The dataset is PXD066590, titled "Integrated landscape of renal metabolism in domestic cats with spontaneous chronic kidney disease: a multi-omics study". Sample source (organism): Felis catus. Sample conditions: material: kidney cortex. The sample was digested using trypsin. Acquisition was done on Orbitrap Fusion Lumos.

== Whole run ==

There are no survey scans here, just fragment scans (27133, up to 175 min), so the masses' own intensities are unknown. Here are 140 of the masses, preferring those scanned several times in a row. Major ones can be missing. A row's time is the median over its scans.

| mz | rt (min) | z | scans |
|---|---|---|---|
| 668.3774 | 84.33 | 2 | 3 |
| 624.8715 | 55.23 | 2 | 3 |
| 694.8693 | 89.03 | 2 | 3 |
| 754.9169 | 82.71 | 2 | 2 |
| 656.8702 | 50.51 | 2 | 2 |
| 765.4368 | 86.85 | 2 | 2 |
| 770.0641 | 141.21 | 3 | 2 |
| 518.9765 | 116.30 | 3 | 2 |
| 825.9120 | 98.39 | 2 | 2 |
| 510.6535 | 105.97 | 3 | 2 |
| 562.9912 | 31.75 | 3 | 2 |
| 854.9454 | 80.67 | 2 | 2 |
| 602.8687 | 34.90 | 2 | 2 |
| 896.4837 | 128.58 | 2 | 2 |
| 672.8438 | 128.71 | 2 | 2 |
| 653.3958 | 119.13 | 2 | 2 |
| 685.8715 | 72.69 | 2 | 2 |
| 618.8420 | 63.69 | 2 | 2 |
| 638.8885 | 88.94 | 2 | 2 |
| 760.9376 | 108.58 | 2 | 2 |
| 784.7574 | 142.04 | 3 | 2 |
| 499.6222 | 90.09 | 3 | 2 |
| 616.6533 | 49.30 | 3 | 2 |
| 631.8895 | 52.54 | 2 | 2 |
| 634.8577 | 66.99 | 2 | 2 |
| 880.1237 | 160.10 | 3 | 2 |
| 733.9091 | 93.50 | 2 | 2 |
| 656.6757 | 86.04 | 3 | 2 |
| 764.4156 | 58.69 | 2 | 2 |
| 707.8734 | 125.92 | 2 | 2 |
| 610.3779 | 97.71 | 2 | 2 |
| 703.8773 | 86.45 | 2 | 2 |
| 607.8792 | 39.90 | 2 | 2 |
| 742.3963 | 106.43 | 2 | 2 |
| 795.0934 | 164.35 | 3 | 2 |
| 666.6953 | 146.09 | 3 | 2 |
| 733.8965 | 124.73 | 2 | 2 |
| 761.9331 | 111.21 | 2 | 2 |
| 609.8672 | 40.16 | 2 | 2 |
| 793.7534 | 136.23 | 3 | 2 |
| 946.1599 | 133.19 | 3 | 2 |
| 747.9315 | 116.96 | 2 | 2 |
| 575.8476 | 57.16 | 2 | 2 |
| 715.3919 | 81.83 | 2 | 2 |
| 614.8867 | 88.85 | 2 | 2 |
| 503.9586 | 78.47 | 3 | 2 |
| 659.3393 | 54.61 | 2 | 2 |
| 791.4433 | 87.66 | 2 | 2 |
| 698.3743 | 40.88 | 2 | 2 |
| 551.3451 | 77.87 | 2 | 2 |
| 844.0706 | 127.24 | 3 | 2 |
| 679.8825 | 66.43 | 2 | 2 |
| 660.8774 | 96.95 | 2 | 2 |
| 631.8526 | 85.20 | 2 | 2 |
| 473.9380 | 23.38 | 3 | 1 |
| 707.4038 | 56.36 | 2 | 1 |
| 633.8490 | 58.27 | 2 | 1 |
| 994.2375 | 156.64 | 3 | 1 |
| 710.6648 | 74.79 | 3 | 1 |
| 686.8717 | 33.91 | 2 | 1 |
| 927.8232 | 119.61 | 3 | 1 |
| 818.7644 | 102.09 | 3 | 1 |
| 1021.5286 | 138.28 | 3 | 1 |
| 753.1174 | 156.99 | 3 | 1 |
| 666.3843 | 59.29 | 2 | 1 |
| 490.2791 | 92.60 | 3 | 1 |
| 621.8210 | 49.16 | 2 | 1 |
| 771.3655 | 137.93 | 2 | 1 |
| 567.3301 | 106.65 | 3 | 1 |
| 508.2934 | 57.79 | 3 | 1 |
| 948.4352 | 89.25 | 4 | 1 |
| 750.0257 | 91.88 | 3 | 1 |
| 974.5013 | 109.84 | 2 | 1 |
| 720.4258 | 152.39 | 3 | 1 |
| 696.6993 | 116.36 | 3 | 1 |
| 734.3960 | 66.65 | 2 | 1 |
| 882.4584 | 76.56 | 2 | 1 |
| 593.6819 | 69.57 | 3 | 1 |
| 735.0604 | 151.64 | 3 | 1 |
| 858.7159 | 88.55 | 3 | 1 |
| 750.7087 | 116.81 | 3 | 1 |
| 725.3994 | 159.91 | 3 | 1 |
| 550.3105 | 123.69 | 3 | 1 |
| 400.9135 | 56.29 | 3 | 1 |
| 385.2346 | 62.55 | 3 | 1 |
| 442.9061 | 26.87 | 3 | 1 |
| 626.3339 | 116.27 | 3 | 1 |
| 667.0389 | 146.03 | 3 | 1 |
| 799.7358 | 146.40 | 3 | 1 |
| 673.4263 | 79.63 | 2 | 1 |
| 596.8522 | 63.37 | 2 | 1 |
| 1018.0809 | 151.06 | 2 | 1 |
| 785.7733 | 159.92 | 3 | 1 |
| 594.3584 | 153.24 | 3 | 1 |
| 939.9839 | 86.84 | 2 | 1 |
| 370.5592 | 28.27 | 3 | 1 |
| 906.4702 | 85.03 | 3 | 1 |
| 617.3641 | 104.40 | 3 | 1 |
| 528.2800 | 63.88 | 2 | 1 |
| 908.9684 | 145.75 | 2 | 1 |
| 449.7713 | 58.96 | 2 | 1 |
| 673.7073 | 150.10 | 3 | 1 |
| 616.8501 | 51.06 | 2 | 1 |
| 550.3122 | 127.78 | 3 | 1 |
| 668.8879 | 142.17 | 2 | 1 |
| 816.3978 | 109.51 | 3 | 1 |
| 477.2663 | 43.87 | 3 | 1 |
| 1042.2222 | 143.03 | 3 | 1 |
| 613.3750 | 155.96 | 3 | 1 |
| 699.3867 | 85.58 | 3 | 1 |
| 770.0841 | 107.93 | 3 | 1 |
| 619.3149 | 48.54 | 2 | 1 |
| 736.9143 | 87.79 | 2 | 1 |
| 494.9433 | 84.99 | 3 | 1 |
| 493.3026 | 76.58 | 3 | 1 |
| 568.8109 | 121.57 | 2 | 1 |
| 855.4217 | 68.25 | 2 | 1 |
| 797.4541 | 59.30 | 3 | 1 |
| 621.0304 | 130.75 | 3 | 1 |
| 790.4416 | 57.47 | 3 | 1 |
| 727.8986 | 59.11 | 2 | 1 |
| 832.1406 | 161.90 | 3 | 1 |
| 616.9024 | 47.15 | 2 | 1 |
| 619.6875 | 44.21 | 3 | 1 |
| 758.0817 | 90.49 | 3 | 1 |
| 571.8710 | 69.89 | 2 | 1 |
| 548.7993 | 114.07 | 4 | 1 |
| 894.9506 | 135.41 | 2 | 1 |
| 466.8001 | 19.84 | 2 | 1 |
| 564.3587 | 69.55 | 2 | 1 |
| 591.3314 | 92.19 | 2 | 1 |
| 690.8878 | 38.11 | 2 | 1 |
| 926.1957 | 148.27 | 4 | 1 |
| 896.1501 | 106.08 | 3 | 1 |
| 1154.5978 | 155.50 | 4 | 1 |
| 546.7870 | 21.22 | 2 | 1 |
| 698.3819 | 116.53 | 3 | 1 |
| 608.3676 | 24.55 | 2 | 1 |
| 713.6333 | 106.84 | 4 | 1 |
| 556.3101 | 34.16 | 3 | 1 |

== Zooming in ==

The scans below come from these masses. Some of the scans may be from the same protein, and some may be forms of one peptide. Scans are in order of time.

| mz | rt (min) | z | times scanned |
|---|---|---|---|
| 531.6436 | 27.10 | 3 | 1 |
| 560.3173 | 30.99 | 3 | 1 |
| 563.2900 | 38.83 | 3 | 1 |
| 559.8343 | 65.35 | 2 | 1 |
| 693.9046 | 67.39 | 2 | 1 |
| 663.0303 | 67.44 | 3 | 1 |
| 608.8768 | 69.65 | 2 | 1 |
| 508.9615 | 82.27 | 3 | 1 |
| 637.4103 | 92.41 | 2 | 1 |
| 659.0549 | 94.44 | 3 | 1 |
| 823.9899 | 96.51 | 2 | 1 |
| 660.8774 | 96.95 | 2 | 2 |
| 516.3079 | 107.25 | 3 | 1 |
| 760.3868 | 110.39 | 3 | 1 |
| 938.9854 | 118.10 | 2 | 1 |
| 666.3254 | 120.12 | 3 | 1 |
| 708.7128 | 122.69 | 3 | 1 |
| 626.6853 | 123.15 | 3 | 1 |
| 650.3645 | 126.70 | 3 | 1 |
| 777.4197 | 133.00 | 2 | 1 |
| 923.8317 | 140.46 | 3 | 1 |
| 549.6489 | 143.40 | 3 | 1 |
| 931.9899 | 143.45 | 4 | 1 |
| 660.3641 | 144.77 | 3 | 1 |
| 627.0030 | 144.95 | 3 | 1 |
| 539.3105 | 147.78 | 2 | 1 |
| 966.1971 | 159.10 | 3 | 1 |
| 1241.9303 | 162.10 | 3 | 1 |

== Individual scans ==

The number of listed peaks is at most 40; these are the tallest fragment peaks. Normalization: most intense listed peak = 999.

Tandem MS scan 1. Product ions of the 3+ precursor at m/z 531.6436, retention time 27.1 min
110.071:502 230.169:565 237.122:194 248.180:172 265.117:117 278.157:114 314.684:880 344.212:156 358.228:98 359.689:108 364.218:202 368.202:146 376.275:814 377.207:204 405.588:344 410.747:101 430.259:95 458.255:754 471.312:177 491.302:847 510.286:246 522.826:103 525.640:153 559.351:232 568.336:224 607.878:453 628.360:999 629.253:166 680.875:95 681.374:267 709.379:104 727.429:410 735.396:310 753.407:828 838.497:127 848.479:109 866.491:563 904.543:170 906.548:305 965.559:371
Best hit: [TMT6plex]-NNPPTIVHDK[TMT6plex]
Reliability: near certain
Identified fragments: 110.071 -> immonium H; 230.169 -> tag ion; 314.684 -> y3++; 344.212 -> b1+; 364.218 -> y4++; 376.275 -> y1+; 430.259 -> a2+; 458.255 -> b2+; 491.302 -> y2+; 525.640 -> prec-H2O+++; 568.336 -> y8++; 628.360 -> y3+; 727.429 -> y4+; 735.396 -> b5-H2O+; 753.407 -> b5+; 838.497 -> a6+; 848.479 -> b6-H2O+; 866.491 -> b6+; 965.559 -> b7+

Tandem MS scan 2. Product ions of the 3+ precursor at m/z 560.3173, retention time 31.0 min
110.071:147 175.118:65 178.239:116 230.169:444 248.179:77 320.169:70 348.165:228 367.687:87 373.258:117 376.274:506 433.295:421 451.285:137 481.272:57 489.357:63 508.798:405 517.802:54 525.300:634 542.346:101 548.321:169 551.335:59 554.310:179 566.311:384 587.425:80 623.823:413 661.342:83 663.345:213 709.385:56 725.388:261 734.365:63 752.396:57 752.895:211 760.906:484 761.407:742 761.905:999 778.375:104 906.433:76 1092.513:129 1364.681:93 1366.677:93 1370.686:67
Best hit: [TMT6plex]-K[TMT6plex]WQDDDGK[TMT6plex]
Reliability: near certain
Identified fragments: 230.169 -> tag ion; 376.274 -> y1+; 433.295 -> y2+; 451.285 -> b3++; 508.798 -> b4++; 548.321 -> y3+; 554.310 -> prec-H2O+++; 566.311 -> b5++; 587.425 -> b1+; 623.823 -> b6++; 663.345 -> y4+; 778.375 -> y5+; 906.433 -> y6+; 1092.513 -> y7+

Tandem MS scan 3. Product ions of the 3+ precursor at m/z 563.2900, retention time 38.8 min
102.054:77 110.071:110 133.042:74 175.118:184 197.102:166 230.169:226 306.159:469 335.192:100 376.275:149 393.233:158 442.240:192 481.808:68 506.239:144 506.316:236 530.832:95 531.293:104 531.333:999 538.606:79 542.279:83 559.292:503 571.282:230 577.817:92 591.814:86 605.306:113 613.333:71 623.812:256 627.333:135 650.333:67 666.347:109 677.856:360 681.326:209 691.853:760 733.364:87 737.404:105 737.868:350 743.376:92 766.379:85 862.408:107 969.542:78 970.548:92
Best hit: GRLDEVREQVAEMR
Reliability: near certain
Identified fragments: 102.054 -> immonium E; 175.118 -> y1+; 197.102 -> b2-NH3+; 306.159 -> y2+; 442.240 -> b4+; 506.239 -> y4+; 542.279 -> b9++; 559.292 -> y9++; 571.282 -> b5+; 591.814 -> b10++; 605.306 -> y5+; 623.812 -> y10++; 627.333 -> b11++; 681.326 -> y11++; 691.853 -> b12++; 733.364 -> y6+; 737.868 -> y12++; 862.408 -> y7+

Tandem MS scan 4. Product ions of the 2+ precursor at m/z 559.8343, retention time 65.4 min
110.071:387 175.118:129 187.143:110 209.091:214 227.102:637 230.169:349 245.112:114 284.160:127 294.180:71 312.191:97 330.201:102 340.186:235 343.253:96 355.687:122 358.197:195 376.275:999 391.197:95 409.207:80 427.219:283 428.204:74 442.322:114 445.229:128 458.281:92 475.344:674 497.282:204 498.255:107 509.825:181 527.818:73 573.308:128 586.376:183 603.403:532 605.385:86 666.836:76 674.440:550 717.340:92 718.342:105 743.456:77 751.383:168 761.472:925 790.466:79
Best hit: [Acetyl]-TTLSAQVK[TMT6plex]
Reliability: near certain
Identified fragments: 227.102 -> b2-H2O+; 230.169 -> tag ion; 245.112 -> b2+; 330.201 -> a3+; 340.186 -> b3-H2O+; 358.197 -> b3+; 376.275 -> y1+; 427.219 -> b4-H2O+; 445.229 -> b4+; 475.344 -> y2+; 498.255 -> b5-H2O+; 586.376 -> y3-NH3+; 603.403 -> y3+; 674.440 -> y4+; 743.456 -> y5-H2O+; 761.472 -> y5+

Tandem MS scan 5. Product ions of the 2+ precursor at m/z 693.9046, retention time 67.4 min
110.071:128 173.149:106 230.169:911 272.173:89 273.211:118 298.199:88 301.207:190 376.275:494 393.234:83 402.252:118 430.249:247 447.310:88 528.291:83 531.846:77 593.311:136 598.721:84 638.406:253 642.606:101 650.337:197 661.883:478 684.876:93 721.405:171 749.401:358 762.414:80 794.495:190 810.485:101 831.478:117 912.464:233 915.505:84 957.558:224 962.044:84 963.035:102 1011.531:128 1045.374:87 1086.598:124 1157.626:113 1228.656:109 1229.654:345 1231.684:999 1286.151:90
Best hit: [TMT6plex]-AEYGVYVK[TMT6plex]
Reliability: near certain
Identified fragments: 230.169 -> tag ion; 273.211 -> a1+; 301.207 -> b1+; 376.275 -> y1+; 402.252 -> a2+; 430.249 -> b2+; 593.311 -> b3+; 638.406 -> y3+; 650.337 -> b4+; 721.405 -> a5+; 749.401 -> b5+; 794.495 -> y5+; 912.464 -> b6+; 957.558 -> y6+; 1011.531 -> b7+; 1086.598 -> y7+

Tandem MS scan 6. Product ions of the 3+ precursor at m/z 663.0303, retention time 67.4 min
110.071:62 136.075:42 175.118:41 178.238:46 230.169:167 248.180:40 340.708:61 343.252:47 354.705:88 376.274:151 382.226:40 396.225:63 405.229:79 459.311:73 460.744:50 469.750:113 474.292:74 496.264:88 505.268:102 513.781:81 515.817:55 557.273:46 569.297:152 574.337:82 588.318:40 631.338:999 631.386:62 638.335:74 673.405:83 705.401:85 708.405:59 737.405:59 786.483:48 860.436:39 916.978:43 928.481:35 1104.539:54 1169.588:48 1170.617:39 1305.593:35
Best hit: [TMT6plex]-IMPHTEAQIVDM[Oxidation]K[TMT6plex]
Reliability: near certain
Identified fragments: 110.071 -> immonium H; 230.169 -> tag ion; 343.252 -> b1+; 354.705 -> b4++; 376.274 -> y1+; 396.225 -> b5-H2O++; 405.229 -> b5++; 459.311 -> y2-CH4SO+; 460.744 -> b6-H2O++; 469.750 -> b6++; 474.292 -> b2+; 496.264 -> b7-H2O++; 505.268 -> b7++; 569.297 -> b8++; 574.337 -> y3-CH4SO+; 631.338 -> y9-H2O++; 638.335 -> y3+; 673.405 -> y4-CH4SO+; 708.405 -> b4+; 737.405 -> y4+; 786.483 -> y5-CH4SO+

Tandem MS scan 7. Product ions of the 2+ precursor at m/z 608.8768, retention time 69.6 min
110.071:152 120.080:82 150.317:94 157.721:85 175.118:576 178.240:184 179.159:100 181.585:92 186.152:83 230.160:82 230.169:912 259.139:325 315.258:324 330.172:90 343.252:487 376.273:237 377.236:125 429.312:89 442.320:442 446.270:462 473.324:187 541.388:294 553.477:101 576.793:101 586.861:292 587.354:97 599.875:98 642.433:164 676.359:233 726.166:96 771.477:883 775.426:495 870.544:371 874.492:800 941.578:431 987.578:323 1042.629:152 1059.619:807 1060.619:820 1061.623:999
Best hit: [TMT6plex]-LVVTEVATR
Reliability: near certain
Identified fragments: 175.118 -> y1+; 230.169 -> tag ion; 259.139 -> y2-NH3+; 315.258 -> a1+; 330.172 -> y3-NH3+; 343.252 -> b1+; 442.320 -> b2+; 446.270 -> y4+; 541.388 -> b3+; 642.433 -> b4+; 676.359 -> y6+; 771.477 -> b5+; 775.426 -> y7+; 870.544 -> b6+; 874.492 -> y8+; 941.578 -> b7+; 1042.629 -> b8+

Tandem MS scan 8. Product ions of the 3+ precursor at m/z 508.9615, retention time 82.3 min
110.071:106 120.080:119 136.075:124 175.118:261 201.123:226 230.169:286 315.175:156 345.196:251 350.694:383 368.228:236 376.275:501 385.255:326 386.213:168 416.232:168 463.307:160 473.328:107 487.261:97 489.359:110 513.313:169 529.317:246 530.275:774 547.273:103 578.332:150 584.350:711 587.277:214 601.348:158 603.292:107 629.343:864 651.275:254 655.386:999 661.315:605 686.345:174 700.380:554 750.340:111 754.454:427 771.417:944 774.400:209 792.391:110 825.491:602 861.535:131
Best hit: [TMT6plex]-N[Deamidated]ANVAAVAAQPLR
Reliability: near certain
Identified fragments: 175.118 -> y1+; 230.169 -> tag ion; 345.196 -> b1+; 368.228 -> y3-NH3+; 385.255 -> y3+; 416.232 -> b2+; 513.313 -> y4+; 530.275 -> b3+; 584.350 -> y5+; 601.348 -> a4+; 629.343 -> b4+; 655.386 -> y6+; 700.380 -> b5+; 754.454 -> y7+; 771.417 -> b6+; 825.491 -> y8+

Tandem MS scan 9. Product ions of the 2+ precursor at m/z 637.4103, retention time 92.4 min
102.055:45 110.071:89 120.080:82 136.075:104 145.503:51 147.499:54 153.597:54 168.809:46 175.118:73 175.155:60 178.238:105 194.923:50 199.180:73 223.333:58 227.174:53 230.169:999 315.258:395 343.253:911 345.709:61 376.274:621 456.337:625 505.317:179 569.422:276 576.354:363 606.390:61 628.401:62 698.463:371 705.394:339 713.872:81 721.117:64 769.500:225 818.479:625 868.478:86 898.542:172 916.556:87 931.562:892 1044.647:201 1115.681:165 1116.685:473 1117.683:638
Best hit: [TMT6plex]-LLLEAEK[TMT6plex]
Reliability: toss-up
Not ruled out: [TMT6plex]-IILEAEK[TMT6plex] - toss-up
Identified fragments, assuming the first: 102.055 -> immonium E; 199.180 -> int(LL-CO); 227.174 -> int(LL); 230.169 -> tag ion; 315.258 -> a1+; 343.253 -> b1+; 376.274 -> y1+; 456.337 -> b2+; 505.317 -> y2+; 569.422 -> b3+; 576.354 -> y3+; 628.401 -> prec-H2O++; 698.463 -> b4+; 705.394 -> y4+; 769.500 -> b5+; 818.479 -> y5+; 898.542 -> b6+; 931.562 -> y6+

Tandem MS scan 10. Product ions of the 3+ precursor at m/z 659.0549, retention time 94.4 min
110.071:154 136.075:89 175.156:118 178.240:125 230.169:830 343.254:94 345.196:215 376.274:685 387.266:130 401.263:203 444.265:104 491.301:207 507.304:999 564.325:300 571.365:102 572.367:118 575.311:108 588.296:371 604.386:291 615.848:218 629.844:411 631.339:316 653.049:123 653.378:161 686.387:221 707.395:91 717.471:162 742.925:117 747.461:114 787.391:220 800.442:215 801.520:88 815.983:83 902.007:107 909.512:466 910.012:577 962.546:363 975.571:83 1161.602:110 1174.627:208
Best hit: [TMT6plex]-DVK[TMT6plex]PDNMLLDK[TMT6plex]
Reliability: near certain
Identified fragments: 230.169 -> tag ion; 345.196 -> b1+; 376.274 -> y1+; 401.263 -> b3++; 444.265 -> b2+; 491.301 -> y2+; 507.304 -> b5++; 564.325 -> b6++; 604.386 -> y3+; 629.844 -> b7++; 653.049 -> prec-H2O+++; 653.378 -> prec-NH3+++; 686.387 -> b8++; 717.471 -> y4+; 742.925 -> b9++; 800.442 -> b10++; 801.520 -> b3+; 815.983 -> y10++; 962.546 -> y6+; 1174.627 -> y8+

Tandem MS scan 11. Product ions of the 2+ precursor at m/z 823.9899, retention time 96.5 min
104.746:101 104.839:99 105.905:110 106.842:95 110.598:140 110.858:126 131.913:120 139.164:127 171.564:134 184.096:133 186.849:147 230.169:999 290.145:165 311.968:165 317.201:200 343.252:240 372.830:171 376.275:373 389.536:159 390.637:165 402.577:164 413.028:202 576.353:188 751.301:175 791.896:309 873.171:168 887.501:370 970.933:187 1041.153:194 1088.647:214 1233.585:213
Best hit: [TMT6plex]-LTDTQVLAAEK[TMT6plex]
Reliability: near certain
Identified fragments: 230.169 -> tag ion; 343.252 -> b1+; 376.275 -> y1+; 576.353 -> y3+; 887.501 -> b6+; 1088.647 -> y8+

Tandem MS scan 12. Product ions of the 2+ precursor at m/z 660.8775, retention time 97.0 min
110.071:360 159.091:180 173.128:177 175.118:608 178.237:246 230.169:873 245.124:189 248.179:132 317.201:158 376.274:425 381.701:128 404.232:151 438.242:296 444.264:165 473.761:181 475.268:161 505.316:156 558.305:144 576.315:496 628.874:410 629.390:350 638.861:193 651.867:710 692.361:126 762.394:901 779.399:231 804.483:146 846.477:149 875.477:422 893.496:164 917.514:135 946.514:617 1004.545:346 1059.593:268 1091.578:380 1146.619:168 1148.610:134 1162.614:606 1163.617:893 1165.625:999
Best hit: [TMT6plex]-SSATWLALSR
Reliability: near certain
Identified fragments: 159.091 -> immonium W; 175.118 -> y1+; 230.169 -> tag ion; 245.124 -> y2-NH3+; 317.201 -> b1+; 404.232 -> b2+; 475.268 -> b3+; 558.305 -> b4-H2O+; 576.315 -> b4+; 651.867 -> prec-H2O++; 762.394 -> b5+; 846.477 -> y7+; 875.477 -> b6+; 917.514 -> y8+; 946.514 -> b7+; 1004.545 -> y9+; 1059.593 -> b8+; 1146.619 -> b9+

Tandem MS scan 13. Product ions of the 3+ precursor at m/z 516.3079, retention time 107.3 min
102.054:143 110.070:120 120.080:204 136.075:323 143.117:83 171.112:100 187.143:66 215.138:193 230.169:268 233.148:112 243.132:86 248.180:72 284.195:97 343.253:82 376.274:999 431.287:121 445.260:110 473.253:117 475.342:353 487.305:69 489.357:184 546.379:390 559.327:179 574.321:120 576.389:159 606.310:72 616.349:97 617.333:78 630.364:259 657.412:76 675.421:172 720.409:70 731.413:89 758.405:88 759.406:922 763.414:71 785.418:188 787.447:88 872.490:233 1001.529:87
Best hit: [TMT6plex]-ITDAELEAVK[TMT6plex]
Reliability: near certain
Identified fragments: 102.054 -> immonium E; 143.117 -> int(AV-CO); 171.112 -> int(AV); 215.138 -> int(EL-CO); 230.169 -> tag ion; 243.132 -> int(EL); 343.253 -> b1+; 376.274 -> y1+; 475.342 -> y2+; 546.379 -> y3+; 559.327 -> b3+; 630.364 -> b4+; 657.412 -> y4-H2O+; 675.421 -> y4+; 731.413 -> a5+; 759.406 -> b5+; 872.490 -> b6+; 1001.529 -> b7+

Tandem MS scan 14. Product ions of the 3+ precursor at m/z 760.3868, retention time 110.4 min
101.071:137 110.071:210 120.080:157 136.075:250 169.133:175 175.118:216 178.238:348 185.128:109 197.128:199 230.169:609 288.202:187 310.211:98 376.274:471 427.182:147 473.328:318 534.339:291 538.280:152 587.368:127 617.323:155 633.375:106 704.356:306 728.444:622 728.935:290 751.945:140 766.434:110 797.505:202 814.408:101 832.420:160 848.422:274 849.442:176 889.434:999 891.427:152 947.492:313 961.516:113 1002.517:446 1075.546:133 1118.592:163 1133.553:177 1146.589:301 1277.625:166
Best hit: LAQYRSEVQAMLGQSAEELR
Reliability: near certain
Identified fragments: 101.071 -> immonium Q; 136.075 -> immonium Y; 175.118 -> y1+; 185.128 -> b2+; 288.202 -> y2+; 538.280 -> b9++; 617.323 -> y5+; 704.356 -> y6+; 814.408 -> y7-H2O+; 832.420 -> y7+; 848.422 -> b7+; 889.434 -> y8+; 947.492 -> b8+; 1002.517 -> y9+; 1075.546 -> b9+; 1118.592 -> a10+; 1133.553 -> y10+; 1146.589 -> b10+; 1277.625 -> b11+

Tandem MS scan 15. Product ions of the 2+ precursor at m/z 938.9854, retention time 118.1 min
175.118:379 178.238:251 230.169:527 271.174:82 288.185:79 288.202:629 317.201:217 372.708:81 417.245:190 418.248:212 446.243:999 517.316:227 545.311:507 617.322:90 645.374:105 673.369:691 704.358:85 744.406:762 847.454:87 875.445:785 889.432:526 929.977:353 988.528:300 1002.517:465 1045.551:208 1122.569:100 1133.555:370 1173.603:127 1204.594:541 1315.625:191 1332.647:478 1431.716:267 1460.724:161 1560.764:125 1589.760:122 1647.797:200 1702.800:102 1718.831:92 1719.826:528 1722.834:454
Against scan 14, the neutral mass is about 402.18 Da lighter. Recurring here: that scan's y1+, y2+, y5+, y6+, y8+, y9+ and y10+. Moved by the same mass: scan 14's b7+ to 446.243 (b2+ here), b8+ to 545.311 (b3+ here), b9+ to 673.369 (b4+ here), b10+ to 744.406 (b5+ here), b11+ to 875.445 (b6+ here).
Best hit: [TMT6plex]-SEVQAMLGQSAEELR
Reliability: near certain
Identified fragments: 175.118 -> y1+; 230.169 -> tag ion; 271.174 -> y2-NH3+; 288.202 -> y2+; 317.201 -> b1+; 417.245 -> y3+; 418.248 -> a2+; 446.243 -> b2+; 517.316 -> a3+; 545.311 -> b3+; 617.322 -> y5+; 645.374 -> a4+; 673.369 -> b4+; 704.358 -> y6+; 744.406 -> b5+; 847.454 -> a6+; 875.445 -> b6+; 889.432 -> y8+; 929.977 -> prec-H2O++; 988.528 -> b7+; 1002.517 -> y9+; 1045.551 -> b8+; 1133.555 -> y10+; 1173.603 -> b9+; 1204.594 -> y11+; 1315.625 -> y12-NH3+; 1332.647 -> y12+; 1431.716 -> y13+; 1460.724 -> b12+; 1560.764 -> y14+; 1589.760 -> b13+

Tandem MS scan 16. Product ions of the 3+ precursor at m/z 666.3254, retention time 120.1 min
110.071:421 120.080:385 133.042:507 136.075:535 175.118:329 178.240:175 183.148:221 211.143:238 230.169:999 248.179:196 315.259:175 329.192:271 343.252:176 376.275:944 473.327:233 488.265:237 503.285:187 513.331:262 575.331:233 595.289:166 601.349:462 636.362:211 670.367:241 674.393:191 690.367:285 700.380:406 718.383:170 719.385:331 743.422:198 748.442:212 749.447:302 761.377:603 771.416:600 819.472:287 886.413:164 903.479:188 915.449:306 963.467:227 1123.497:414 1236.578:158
Best hit: [TMT6plex]-NSGLC[Carbamidomethyl]IC[Carbamidomethyl]C[Carbamidomethyl]EVFVGPR
Reliability: near certain
Identified fragments: 120.080 -> immonium F; 133.042 -> immonium C(cam); 175.118 -> y1+; 230.169 -> tag ion; 329.192 -> y3+; 488.265 -> b3+; 575.331 -> y5+; 601.349 -> b4+; 674.393 -> y6+; 761.377 -> b5+; 963.467 -> y8+; 1123.497 -> y9+; 1236.578 -> y10+
Probably co-isolated: [TMT6plex]-IYELAAGGTAVGTGLNTR [z=3] - 503.285 -> y4+; 718.383 -> y7+; 748.442 -> b4+; 819.472 -> b5+

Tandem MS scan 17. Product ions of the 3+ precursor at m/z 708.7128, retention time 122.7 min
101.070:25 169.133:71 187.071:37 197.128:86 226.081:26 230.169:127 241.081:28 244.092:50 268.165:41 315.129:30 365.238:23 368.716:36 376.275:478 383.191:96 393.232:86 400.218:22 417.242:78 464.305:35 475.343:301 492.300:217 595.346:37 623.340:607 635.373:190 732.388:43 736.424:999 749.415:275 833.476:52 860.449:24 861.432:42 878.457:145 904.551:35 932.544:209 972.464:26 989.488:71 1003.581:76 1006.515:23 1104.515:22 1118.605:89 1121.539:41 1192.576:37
Best hit: [TMT6plex]-YVMLPVADQENC[Carbamidomethyl]VK[TMT6plex]
Reliability: near certain
Identified fragments: 101.070 -> immonium Q; 169.133 -> int(PV-CO); 187.071 -> int(AD); 197.128 -> int(PV); 230.169 -> tag ion; 244.092 -> int(DQ); 268.165 -> int(PVA); 315.129 -> int(ADQ); 365.238 -> a1+; 376.275 -> y1+; 383.191 -> int(PVAD); 393.232 -> b1+; 464.305 -> a2+; 475.343 -> y2+; 492.300 -> b2+; 595.346 -> a3+; 623.340 -> b3+; 635.373 -> y3+; 732.388 -> y4-NH3+; 736.424 -> b4+; 749.415 -> y4+; 833.476 -> b5+; 860.449 -> y5-H2O+; 861.432 -> y5-NH3+; 878.457 -> y5+; 904.551 -> a6+; 932.544 -> b6+; 989.488 -> y6-NH3+; 1003.581 -> b7+; 1006.515 -> y6+; 1104.515 -> y7-NH3+; 1118.605 -> b8+; 1121.539 -> y7+; 1192.576 -> y8+

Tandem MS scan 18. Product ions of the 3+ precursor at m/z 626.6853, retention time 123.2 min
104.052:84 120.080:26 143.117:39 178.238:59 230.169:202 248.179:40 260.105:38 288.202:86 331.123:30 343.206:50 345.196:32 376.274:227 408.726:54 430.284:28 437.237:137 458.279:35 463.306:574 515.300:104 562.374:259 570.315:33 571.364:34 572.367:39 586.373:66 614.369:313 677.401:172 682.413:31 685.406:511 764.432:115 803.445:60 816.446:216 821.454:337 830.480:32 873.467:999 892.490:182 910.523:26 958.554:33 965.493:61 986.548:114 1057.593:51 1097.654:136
Best hit: [TMT6plex]-DIGVAMGIAGSDVSK[TMT6plex]
Reliability: near certain
Identified fragments: 104.052 -> immonium M; 230.169 -> tag ion; 260.105 -> int(AMG); 331.123 -> int(AGSD); 345.196 -> b1+; 376.274 -> y1+; 430.284 -> a2+; 458.279 -> b2+; 463.306 -> y2+; 515.300 -> b3+; 562.374 -> y3+; 586.373 -> a4+; 614.369 -> b4+; 677.401 -> y4+; 685.406 -> b5+; 764.432 -> y5+; 803.445 -> y6-H2O+; 816.446 -> b6+; 821.454 -> y6+; 873.467 -> b7+; 892.490 -> y7+; 958.554 -> a8+; 986.548 -> b8+; 1057.593 -> b9+

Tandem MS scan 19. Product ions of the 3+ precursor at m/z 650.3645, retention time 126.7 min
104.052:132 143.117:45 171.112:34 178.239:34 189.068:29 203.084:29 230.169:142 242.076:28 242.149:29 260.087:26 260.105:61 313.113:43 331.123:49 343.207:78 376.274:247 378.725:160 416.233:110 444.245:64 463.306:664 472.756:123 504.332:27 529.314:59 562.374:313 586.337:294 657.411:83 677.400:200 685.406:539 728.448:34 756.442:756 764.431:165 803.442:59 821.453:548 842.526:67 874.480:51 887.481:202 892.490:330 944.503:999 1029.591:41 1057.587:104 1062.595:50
Relative to scan 18, this peptide measures about 71.04 Da heavier. Recurring here: that scan's y1+, y2+, y3+, y4+, y5+, y6+ and y7+. Moved by the same mass: scan 18's b1+ to 416.233 (b2+ here), b2+ to 529.314 (b3+ here), b3+ to 586.337 (b4+ here), b4+ to 685.406 (b5+ here), b5+ to 756.442 (b6+ here).
Best hit: [TMT6plex]-ADIGVAMGIAGSDVSK[TMT6plex]
Reliability: near certain
Identified fragments: 104.052 -> immonium M; 143.117 -> int(IG-CO); 171.112 -> int(IG); 189.068 -> int(MG); 203.084 -> int(AM); 230.169 -> tag ion; 242.076 -> int(GSD-H2O); 242.149 -> int(GIA); 260.087 -> int(GSD); 260.105 -> int(AMG); 331.123 -> int(AGSD); 376.274 -> y1+; 416.233 -> b2+; 463.306 -> y2+; 529.314 -> b3+; 562.374 -> y3+; 586.337 -> b4+; 657.411 -> a5+; 677.400 -> y4+; 685.406 -> b5+; 728.448 -> a6+; 756.442 -> b6+; 764.431 -> y5+; 803.442 -> y6-H2O+; 821.453 -> y6+; 874.480 -> y7-H2O+; 887.481 -> b7+; 892.490 -> y7+; 944.503 -> b8+; 1029.591 -> a9+; 1057.587 -> b9+; 1062.595 -> y9+

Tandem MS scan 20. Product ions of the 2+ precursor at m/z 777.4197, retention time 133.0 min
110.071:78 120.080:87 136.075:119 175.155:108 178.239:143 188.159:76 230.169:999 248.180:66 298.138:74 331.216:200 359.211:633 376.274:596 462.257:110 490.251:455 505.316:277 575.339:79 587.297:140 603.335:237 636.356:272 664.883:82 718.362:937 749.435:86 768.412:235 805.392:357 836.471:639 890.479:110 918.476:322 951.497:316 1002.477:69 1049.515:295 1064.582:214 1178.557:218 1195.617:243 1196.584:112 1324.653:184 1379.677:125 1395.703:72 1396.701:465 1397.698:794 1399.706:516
Best hit: [TMT6plex]-EMLDSLMEK[TMT6plex]
Reliability: near certain
Identified fragments: 230.169 -> tag ion; 331.216 -> a1+; 359.211 -> b1+; 376.274 -> y1+; 462.257 -> a2+; 490.251 -> b2+; 505.316 -> y2+; 575.339 -> a3+; 603.335 -> b3+; 636.356 -> y3+; 718.362 -> b4+; 749.435 -> y4+; 768.412 -> prec-H2O++; 805.392 -> b5+; 836.471 -> y5+; 890.479 -> a6+; 918.476 -> b6+; 951.497 -> y6+; 1049.515 -> b7+; 1064.582 -> y7+; 1178.557 -> b8+; 1195.617 -> y8+

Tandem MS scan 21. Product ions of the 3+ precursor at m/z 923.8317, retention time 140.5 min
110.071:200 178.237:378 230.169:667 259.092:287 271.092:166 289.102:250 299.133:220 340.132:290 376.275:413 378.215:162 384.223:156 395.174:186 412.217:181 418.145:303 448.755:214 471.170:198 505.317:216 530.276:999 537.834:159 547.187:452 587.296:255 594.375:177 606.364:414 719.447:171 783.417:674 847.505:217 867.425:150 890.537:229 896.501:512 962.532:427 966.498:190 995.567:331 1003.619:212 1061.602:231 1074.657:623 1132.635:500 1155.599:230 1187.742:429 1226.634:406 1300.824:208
Best hit: [TMT6plex]-QGN[Deamidated]GPVLVC[Carbamidomethyl]APSNIAVDQLTEK[TMT6plex]
Reliability: very likely
Identified fragments: 230.169 -> tag ion; 299.133 -> int(PSN); 376.275 -> y1+; 412.217 -> int(PSNI); 505.317 -> y2+; 530.276 -> b3+; 587.296 -> b4+; 606.364 -> y3+; 719.447 -> y4+; 783.417 -> b6+; 847.505 -> y5+; 896.501 -> b7+; 962.532 -> y6+; 995.567 -> b8+; 1061.602 -> y7+; 1132.635 -> y8+; 1155.599 -> b9+; 1226.634 -> b10+

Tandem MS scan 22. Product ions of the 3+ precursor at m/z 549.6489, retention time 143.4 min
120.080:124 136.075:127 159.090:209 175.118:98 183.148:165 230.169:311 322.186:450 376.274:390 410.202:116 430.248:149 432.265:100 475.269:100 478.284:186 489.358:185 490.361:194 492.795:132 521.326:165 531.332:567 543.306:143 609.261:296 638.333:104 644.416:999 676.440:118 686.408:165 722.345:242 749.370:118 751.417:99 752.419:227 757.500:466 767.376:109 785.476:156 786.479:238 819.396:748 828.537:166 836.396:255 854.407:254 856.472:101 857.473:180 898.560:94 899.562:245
Best hit: [TMT6plex]-TTVLLAPLGDDFR
Reliability: near certain
Identified fragments: 120.080 -> immonium F; 175.118 -> y1+; 230.169 -> tag ion; 322.186 -> y2+; 410.202 -> y7++; 432.265 -> b2+; 531.332 -> b3+; 609.261 -> y5+; 644.416 -> b4+; 722.345 -> y6+; 757.500 -> b5+; 819.396 -> y7+; 828.537 -> b6+

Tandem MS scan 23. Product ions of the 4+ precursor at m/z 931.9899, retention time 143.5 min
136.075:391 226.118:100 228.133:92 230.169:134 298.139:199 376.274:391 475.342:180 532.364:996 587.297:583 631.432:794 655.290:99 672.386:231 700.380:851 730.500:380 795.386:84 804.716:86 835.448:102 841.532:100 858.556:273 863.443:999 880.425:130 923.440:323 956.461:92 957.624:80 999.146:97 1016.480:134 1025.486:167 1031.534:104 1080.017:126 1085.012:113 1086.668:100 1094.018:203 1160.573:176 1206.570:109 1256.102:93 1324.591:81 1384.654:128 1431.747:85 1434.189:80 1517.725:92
Best hit: [TMT6plex]-GGENIYPAELEDFFHTHPQVQEVQVVGVK[TMT6plex]
Reliability: near certain
Identified fragments: 136.075 -> immonium Y; 226.118 -> int(PQ); 228.133 -> int(NI); 230.169 -> tag ion; 298.139 -> int(PAE); 376.274 -> y1+; 475.342 -> y2+; 532.364 -> y3+; 587.297 -> b4+; 631.432 -> y4+; 655.290 -> int(PAELED); 672.386 -> a5+; 700.380 -> b5+; 730.500 -> y5+; 804.716 -> b19+++; 835.448 -> a6+; 841.532 -> y6-NH3+; 858.556 -> y6+; 863.443 -> b6+; 880.425 -> b21+++; 923.440 -> b22+++; 956.461 -> b23+++; 957.624 -> y7+; 999.146 -> b24+++; 1016.480 -> b16-H2O++; 1025.486 -> b16++; 1031.534 -> b8+; 1085.012 -> b17-H2O++; 1086.668 -> y8+; 1094.018 -> b17++; 1160.573 -> b9+; 1206.570 -> b19++; 1256.102 -> b20++; 1384.654 -> b22++; 1431.747 -> y23++; 1434.189 -> b23++; 1517.725 -> b12+

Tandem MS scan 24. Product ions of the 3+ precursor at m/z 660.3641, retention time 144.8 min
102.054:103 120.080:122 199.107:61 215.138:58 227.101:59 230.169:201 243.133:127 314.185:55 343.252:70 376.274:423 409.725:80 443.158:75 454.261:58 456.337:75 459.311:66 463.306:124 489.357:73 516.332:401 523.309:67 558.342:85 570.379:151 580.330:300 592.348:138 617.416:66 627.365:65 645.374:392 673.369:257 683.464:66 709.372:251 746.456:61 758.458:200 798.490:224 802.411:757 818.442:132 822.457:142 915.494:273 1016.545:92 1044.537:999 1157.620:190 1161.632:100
Best hit: [TMT6plex]-LINIDFTDPEESK[TMT6plex]
Reliability: near certain
Identified fragments: 102.054 -> immonium E; 120.080 -> immonium F; 230.169 -> tag ion; 343.252 -> b1+; 376.274 -> y1+; 409.725 -> y5++; 456.337 -> b2+; 463.306 -> y2+; 570.379 -> b3+; 592.348 -> y3+; 683.464 -> b4+; 798.490 -> b5+; 818.442 -> y5+; 1161.632 -> b8+
Probably co-isolated: [TMT6plex]-TLNDELEIIEGM[Oxidation]K[TMT6plex] [z=3] - 523.309 -> y2+; 558.342 -> b3+; 580.330 -> y3+; 673.369 -> b4+; 709.372 -> y4+; 802.411 -> b5+; 822.457 -> y5+; 915.494 -> b6+; 1044.537 -> b7+; 1157.620 -> b8+

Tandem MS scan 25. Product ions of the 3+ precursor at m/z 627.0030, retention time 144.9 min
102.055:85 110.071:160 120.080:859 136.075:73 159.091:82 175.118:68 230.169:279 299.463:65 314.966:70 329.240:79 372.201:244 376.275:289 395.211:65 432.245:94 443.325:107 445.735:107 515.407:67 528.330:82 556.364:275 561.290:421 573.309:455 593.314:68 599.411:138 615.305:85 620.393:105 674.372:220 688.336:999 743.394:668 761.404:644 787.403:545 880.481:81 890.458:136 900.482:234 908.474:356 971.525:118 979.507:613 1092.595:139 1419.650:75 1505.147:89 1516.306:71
Best hit: [TMT6plex]-AMELSFALVN[Deamidated]GNNIR
Reliability: very likely
Identified fragments: 102.055 -> immonium E; 120.080 -> immonium F; 175.118 -> y1+; 230.169 -> tag ion; 432.245 -> b2+; 561.290 -> b3+; 573.309 -> y5+; 674.372 -> b4+; 688.336 -> y6+; 743.394 -> b5-H2O+; 761.404 -> b5+; 787.403 -> y7+; 880.481 -> a6+; 890.458 -> b6-H2O+; 900.482 -> y8+; 908.474 -> b6+; 971.525 -> y9+; 979.507 -> b7+; 1092.595 -> b8+

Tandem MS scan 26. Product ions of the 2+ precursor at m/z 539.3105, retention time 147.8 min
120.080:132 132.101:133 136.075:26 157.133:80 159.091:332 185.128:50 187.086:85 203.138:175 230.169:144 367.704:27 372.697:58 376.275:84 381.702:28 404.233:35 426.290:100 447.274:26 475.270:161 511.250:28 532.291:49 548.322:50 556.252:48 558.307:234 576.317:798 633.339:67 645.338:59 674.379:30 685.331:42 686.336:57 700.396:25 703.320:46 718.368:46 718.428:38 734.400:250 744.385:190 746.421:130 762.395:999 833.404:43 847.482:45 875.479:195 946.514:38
Relative to scan 12, this peptide measures about 243.13 Da lighter. Recurring here: that scan's b2+, b3+, b4+, b5+, b6+ and b7+. Shifted by that mass: scan 12's y8+ to 674.379 (y6+ here).
Best hit: [TMT6plex]-SSATWLAL
Reliability: near certain
Identified fragments: 132.101 -> y1+; 159.091 -> immonium W; 185.128 -> y2-H2O+; 203.138 -> y2+; 230.169 -> tag ion; 404.233 -> b2+; 447.274 -> a3+; 475.270 -> b3+; 548.322 -> a4+; 558.307 -> b4-H2O+; 576.317 -> b4+; 674.379 -> y6+; 734.400 -> a5+; 744.385 -> b5-H2O+; 762.395 -> b5+; 847.482 -> a6+; 875.479 -> b6+; 946.514 -> b7+

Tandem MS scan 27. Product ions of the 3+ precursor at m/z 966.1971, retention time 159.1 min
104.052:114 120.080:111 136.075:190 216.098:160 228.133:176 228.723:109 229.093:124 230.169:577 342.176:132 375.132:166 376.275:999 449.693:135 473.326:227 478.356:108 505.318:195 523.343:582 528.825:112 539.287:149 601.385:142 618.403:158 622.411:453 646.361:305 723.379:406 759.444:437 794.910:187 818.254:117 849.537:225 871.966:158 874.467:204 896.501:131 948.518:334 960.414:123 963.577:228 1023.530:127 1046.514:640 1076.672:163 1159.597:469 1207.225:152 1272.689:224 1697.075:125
Best hit: [TMT6plex]-SVTELN[Deamidated]GDIITNTMTLNNIVFK[TMT6plex]
Reliability: very likely
Identified fragments: 104.052 -> immonium M; 120.080 -> immonium F; 216.098 -> int(TN); 228.133 -> int(LN); 229.093 -> int(NN); 230.169 -> tag ion; 342.176 -> int(LNN); 376.275 -> y1+; 523.343 -> y2+; 622.411 -> y3+; 646.361 -> b4+; 759.444 -> b5+; 849.537 -> y5+; 874.467 -> b6+; 963.577 -> y6+; 1046.514 -> b8+; 1076.672 -> y7+; 1159.597 -> b9+; 1272.689 -> b10+

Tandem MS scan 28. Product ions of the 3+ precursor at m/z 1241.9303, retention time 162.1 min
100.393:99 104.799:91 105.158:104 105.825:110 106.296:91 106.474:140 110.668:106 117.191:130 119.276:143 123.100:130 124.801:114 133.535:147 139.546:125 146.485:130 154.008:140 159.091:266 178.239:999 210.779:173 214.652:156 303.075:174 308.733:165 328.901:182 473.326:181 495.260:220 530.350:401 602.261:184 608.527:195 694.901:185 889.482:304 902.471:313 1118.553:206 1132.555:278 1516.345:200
Best hit: [TMT6plex]-ATDGSLQSEDWALNMEIC[Carbamidomethyl]DIINETEEGPK[TMT6plex]
Reliability: toss-up
Identified fragments: 159.091 -> immonium W; 473.326 -> y2+; 530.350 -> y3+; 889.482 -> y6+; 902.471 -> b7+; 1118.553 -> b9+; 1132.555 -> y8+

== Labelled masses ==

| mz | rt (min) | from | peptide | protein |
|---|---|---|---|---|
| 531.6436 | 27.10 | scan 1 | [TMT6plex]-NNPPTIVHDK[TMT6plex] | TOM1 |
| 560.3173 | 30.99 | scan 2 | [TMT6plex]-K[TMT6plex]WQDDDGK[TMT6plex] | RPL3 |
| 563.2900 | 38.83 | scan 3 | GRLDEVREQVAEMR | NOP53 |
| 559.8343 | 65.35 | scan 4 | [Acetyl]-TTLSAQVK[TMT6plex] | VIL1 |
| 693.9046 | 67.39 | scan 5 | [TMT6plex]-AEYGVYVK[TMT6plex] | Haptoglobin (E3UTY9) |
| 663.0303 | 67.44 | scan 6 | [TMT6plex]-IMPHTEAQIVDM[Oxidation]K[TMT6plex] | ACSF2 |
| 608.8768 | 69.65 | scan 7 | [TMT6plex]-LVVTEVATR | VIL1 |
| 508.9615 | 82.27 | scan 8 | [TMT6plex]-N[Deamidated]ANVAAVAAQPLR | NOP53 |
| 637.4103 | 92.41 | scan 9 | [TMT6plex]-LLLEAEK[TMT6plex] (I or L uncertain) | ROCK2 |
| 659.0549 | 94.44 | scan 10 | [TMT6plex]-DVK[TMT6plex]PDNMLLDK[TMT6plex] | ROCK2 |
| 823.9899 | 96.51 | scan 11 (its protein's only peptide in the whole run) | [TMT6plex]-LTDTQVLAAEK[TMT6plex] | MAGED2 (rests on one peptide) |
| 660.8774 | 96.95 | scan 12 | [TMT6plex]-SSATWLALSR | ATP1A1 |
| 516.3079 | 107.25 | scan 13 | [TMT6plex]-ITDAELEAVK[TMT6plex] | SLC12A1 |
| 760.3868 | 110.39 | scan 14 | LAQYRSEVQAMLGQSAEELR | NOP53 |
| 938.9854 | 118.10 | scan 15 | [TMT6plex]-SEVQAMLGQSAEELR | NOP53 |
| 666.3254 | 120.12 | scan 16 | [TMT6plex]-NSGLC[Carbamidomethyl]IC[Carbamidomethyl]C[Carbamidomethyl]EVFVGPR | SLC12A1 |
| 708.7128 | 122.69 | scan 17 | [TMT6plex]-YVMLPVADQENC[Carbamidomethyl]VK[TMT6plex] | Haptoglobin (E3UTY9) |
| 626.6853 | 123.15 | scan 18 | [TMT6plex]-DIGVAMGIAGSDVSK[TMT6plex] | ATP1A1 |
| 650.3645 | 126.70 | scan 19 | [TMT6plex]-ADIGVAMGIAGSDVSK[TMT6plex] | ATP1A1 |
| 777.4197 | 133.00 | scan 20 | [TMT6plex]-EMLDSLMEK[TMT6plex] | AK2 |
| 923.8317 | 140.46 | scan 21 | [TMT6plex]-QGN[Deamidated]GPVLVC[Carbamidomethyl]APSNIAVDQLTEK[TMT6plex] | UPF1 |
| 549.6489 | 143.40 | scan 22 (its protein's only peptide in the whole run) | [TMT6plex]-TTVLLAPLGDDFR | MAN2A1 (rests on one peptide) |
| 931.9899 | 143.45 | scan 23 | [TMT6plex]-GGENIYPAELEDFFHTHPQVQEVQVVGVK[TMT6plex] | ACSF2 |
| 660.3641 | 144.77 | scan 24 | [TMT6plex]-LINIDFTDPEESK[TMT6plex] | PREP |
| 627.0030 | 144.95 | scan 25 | [TMT6plex]-AMELSFALVN[Deamidated]GNNIR | AP1G1 |
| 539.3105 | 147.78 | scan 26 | [TMT6plex]-SSATWLAL | ATP1A1 |
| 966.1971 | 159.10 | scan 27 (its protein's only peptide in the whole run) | [TMT6plex]-SVTELN[Deamidated]GDIITNTMTLNNIVFK[TMT6plex] | FABP1 (rests on one peptide) |
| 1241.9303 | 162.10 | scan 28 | [TMT6plex]-ATDGSLQSEDWALNMEIC[Carbamidomethyl]DIINETEEGPK[TMT6plex] (uncertain) | TOM1, if the peptide is right |

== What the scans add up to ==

- Scans 3, 8, 14 and 15: 4 peptides of Apolipoprotein E (NOP53, A0ABI7Y5R7). These scans cover residues 346-365, 423-435 and 447-460 of its 519 residues.
- Scans 4 and 7: 2 peptides of Villin-1 (VIL1, A0ABI7YPH3). These scans cover residues 2-9 and 265-273 of its 827 residues.
- Scans 5 and 17: 2 peptides of Haptoglobin (E3UTY9). These scans cover residues 239-252 and 325-332 of its 347 residues.
- Scans 6 and 23: 2 peptides of Medium-chain acyl-CoA ligase ACSF2, mitochondrial (ACSF2, A0ABI8ACU1). These scans cover residues 436-448 and 516-544 of its 615 residues.
- Scans 9 and 10: 2 peptides of Rho-associated protein kinase 2 (ROCK2, A0ABI7XT01). These scans cover residues 214-224 and 753-759 of its 1457 residues.
- Scans 12, 18, 19 and 26: 4 peptides of Sodium/potassium-transporting ATPase subunit alpha (ATP1A1, A0ABI8A2Q4). These scans cover residues 444-453 and 758-773 of its 1075 residues.
- Scans 13 and 16: 2 peptides of Solute carrier family 12 member 1 (SLC12A1, A0ABI7XXG8). These scans cover residues 740-754 and 1054-1063 of its 1132 residues.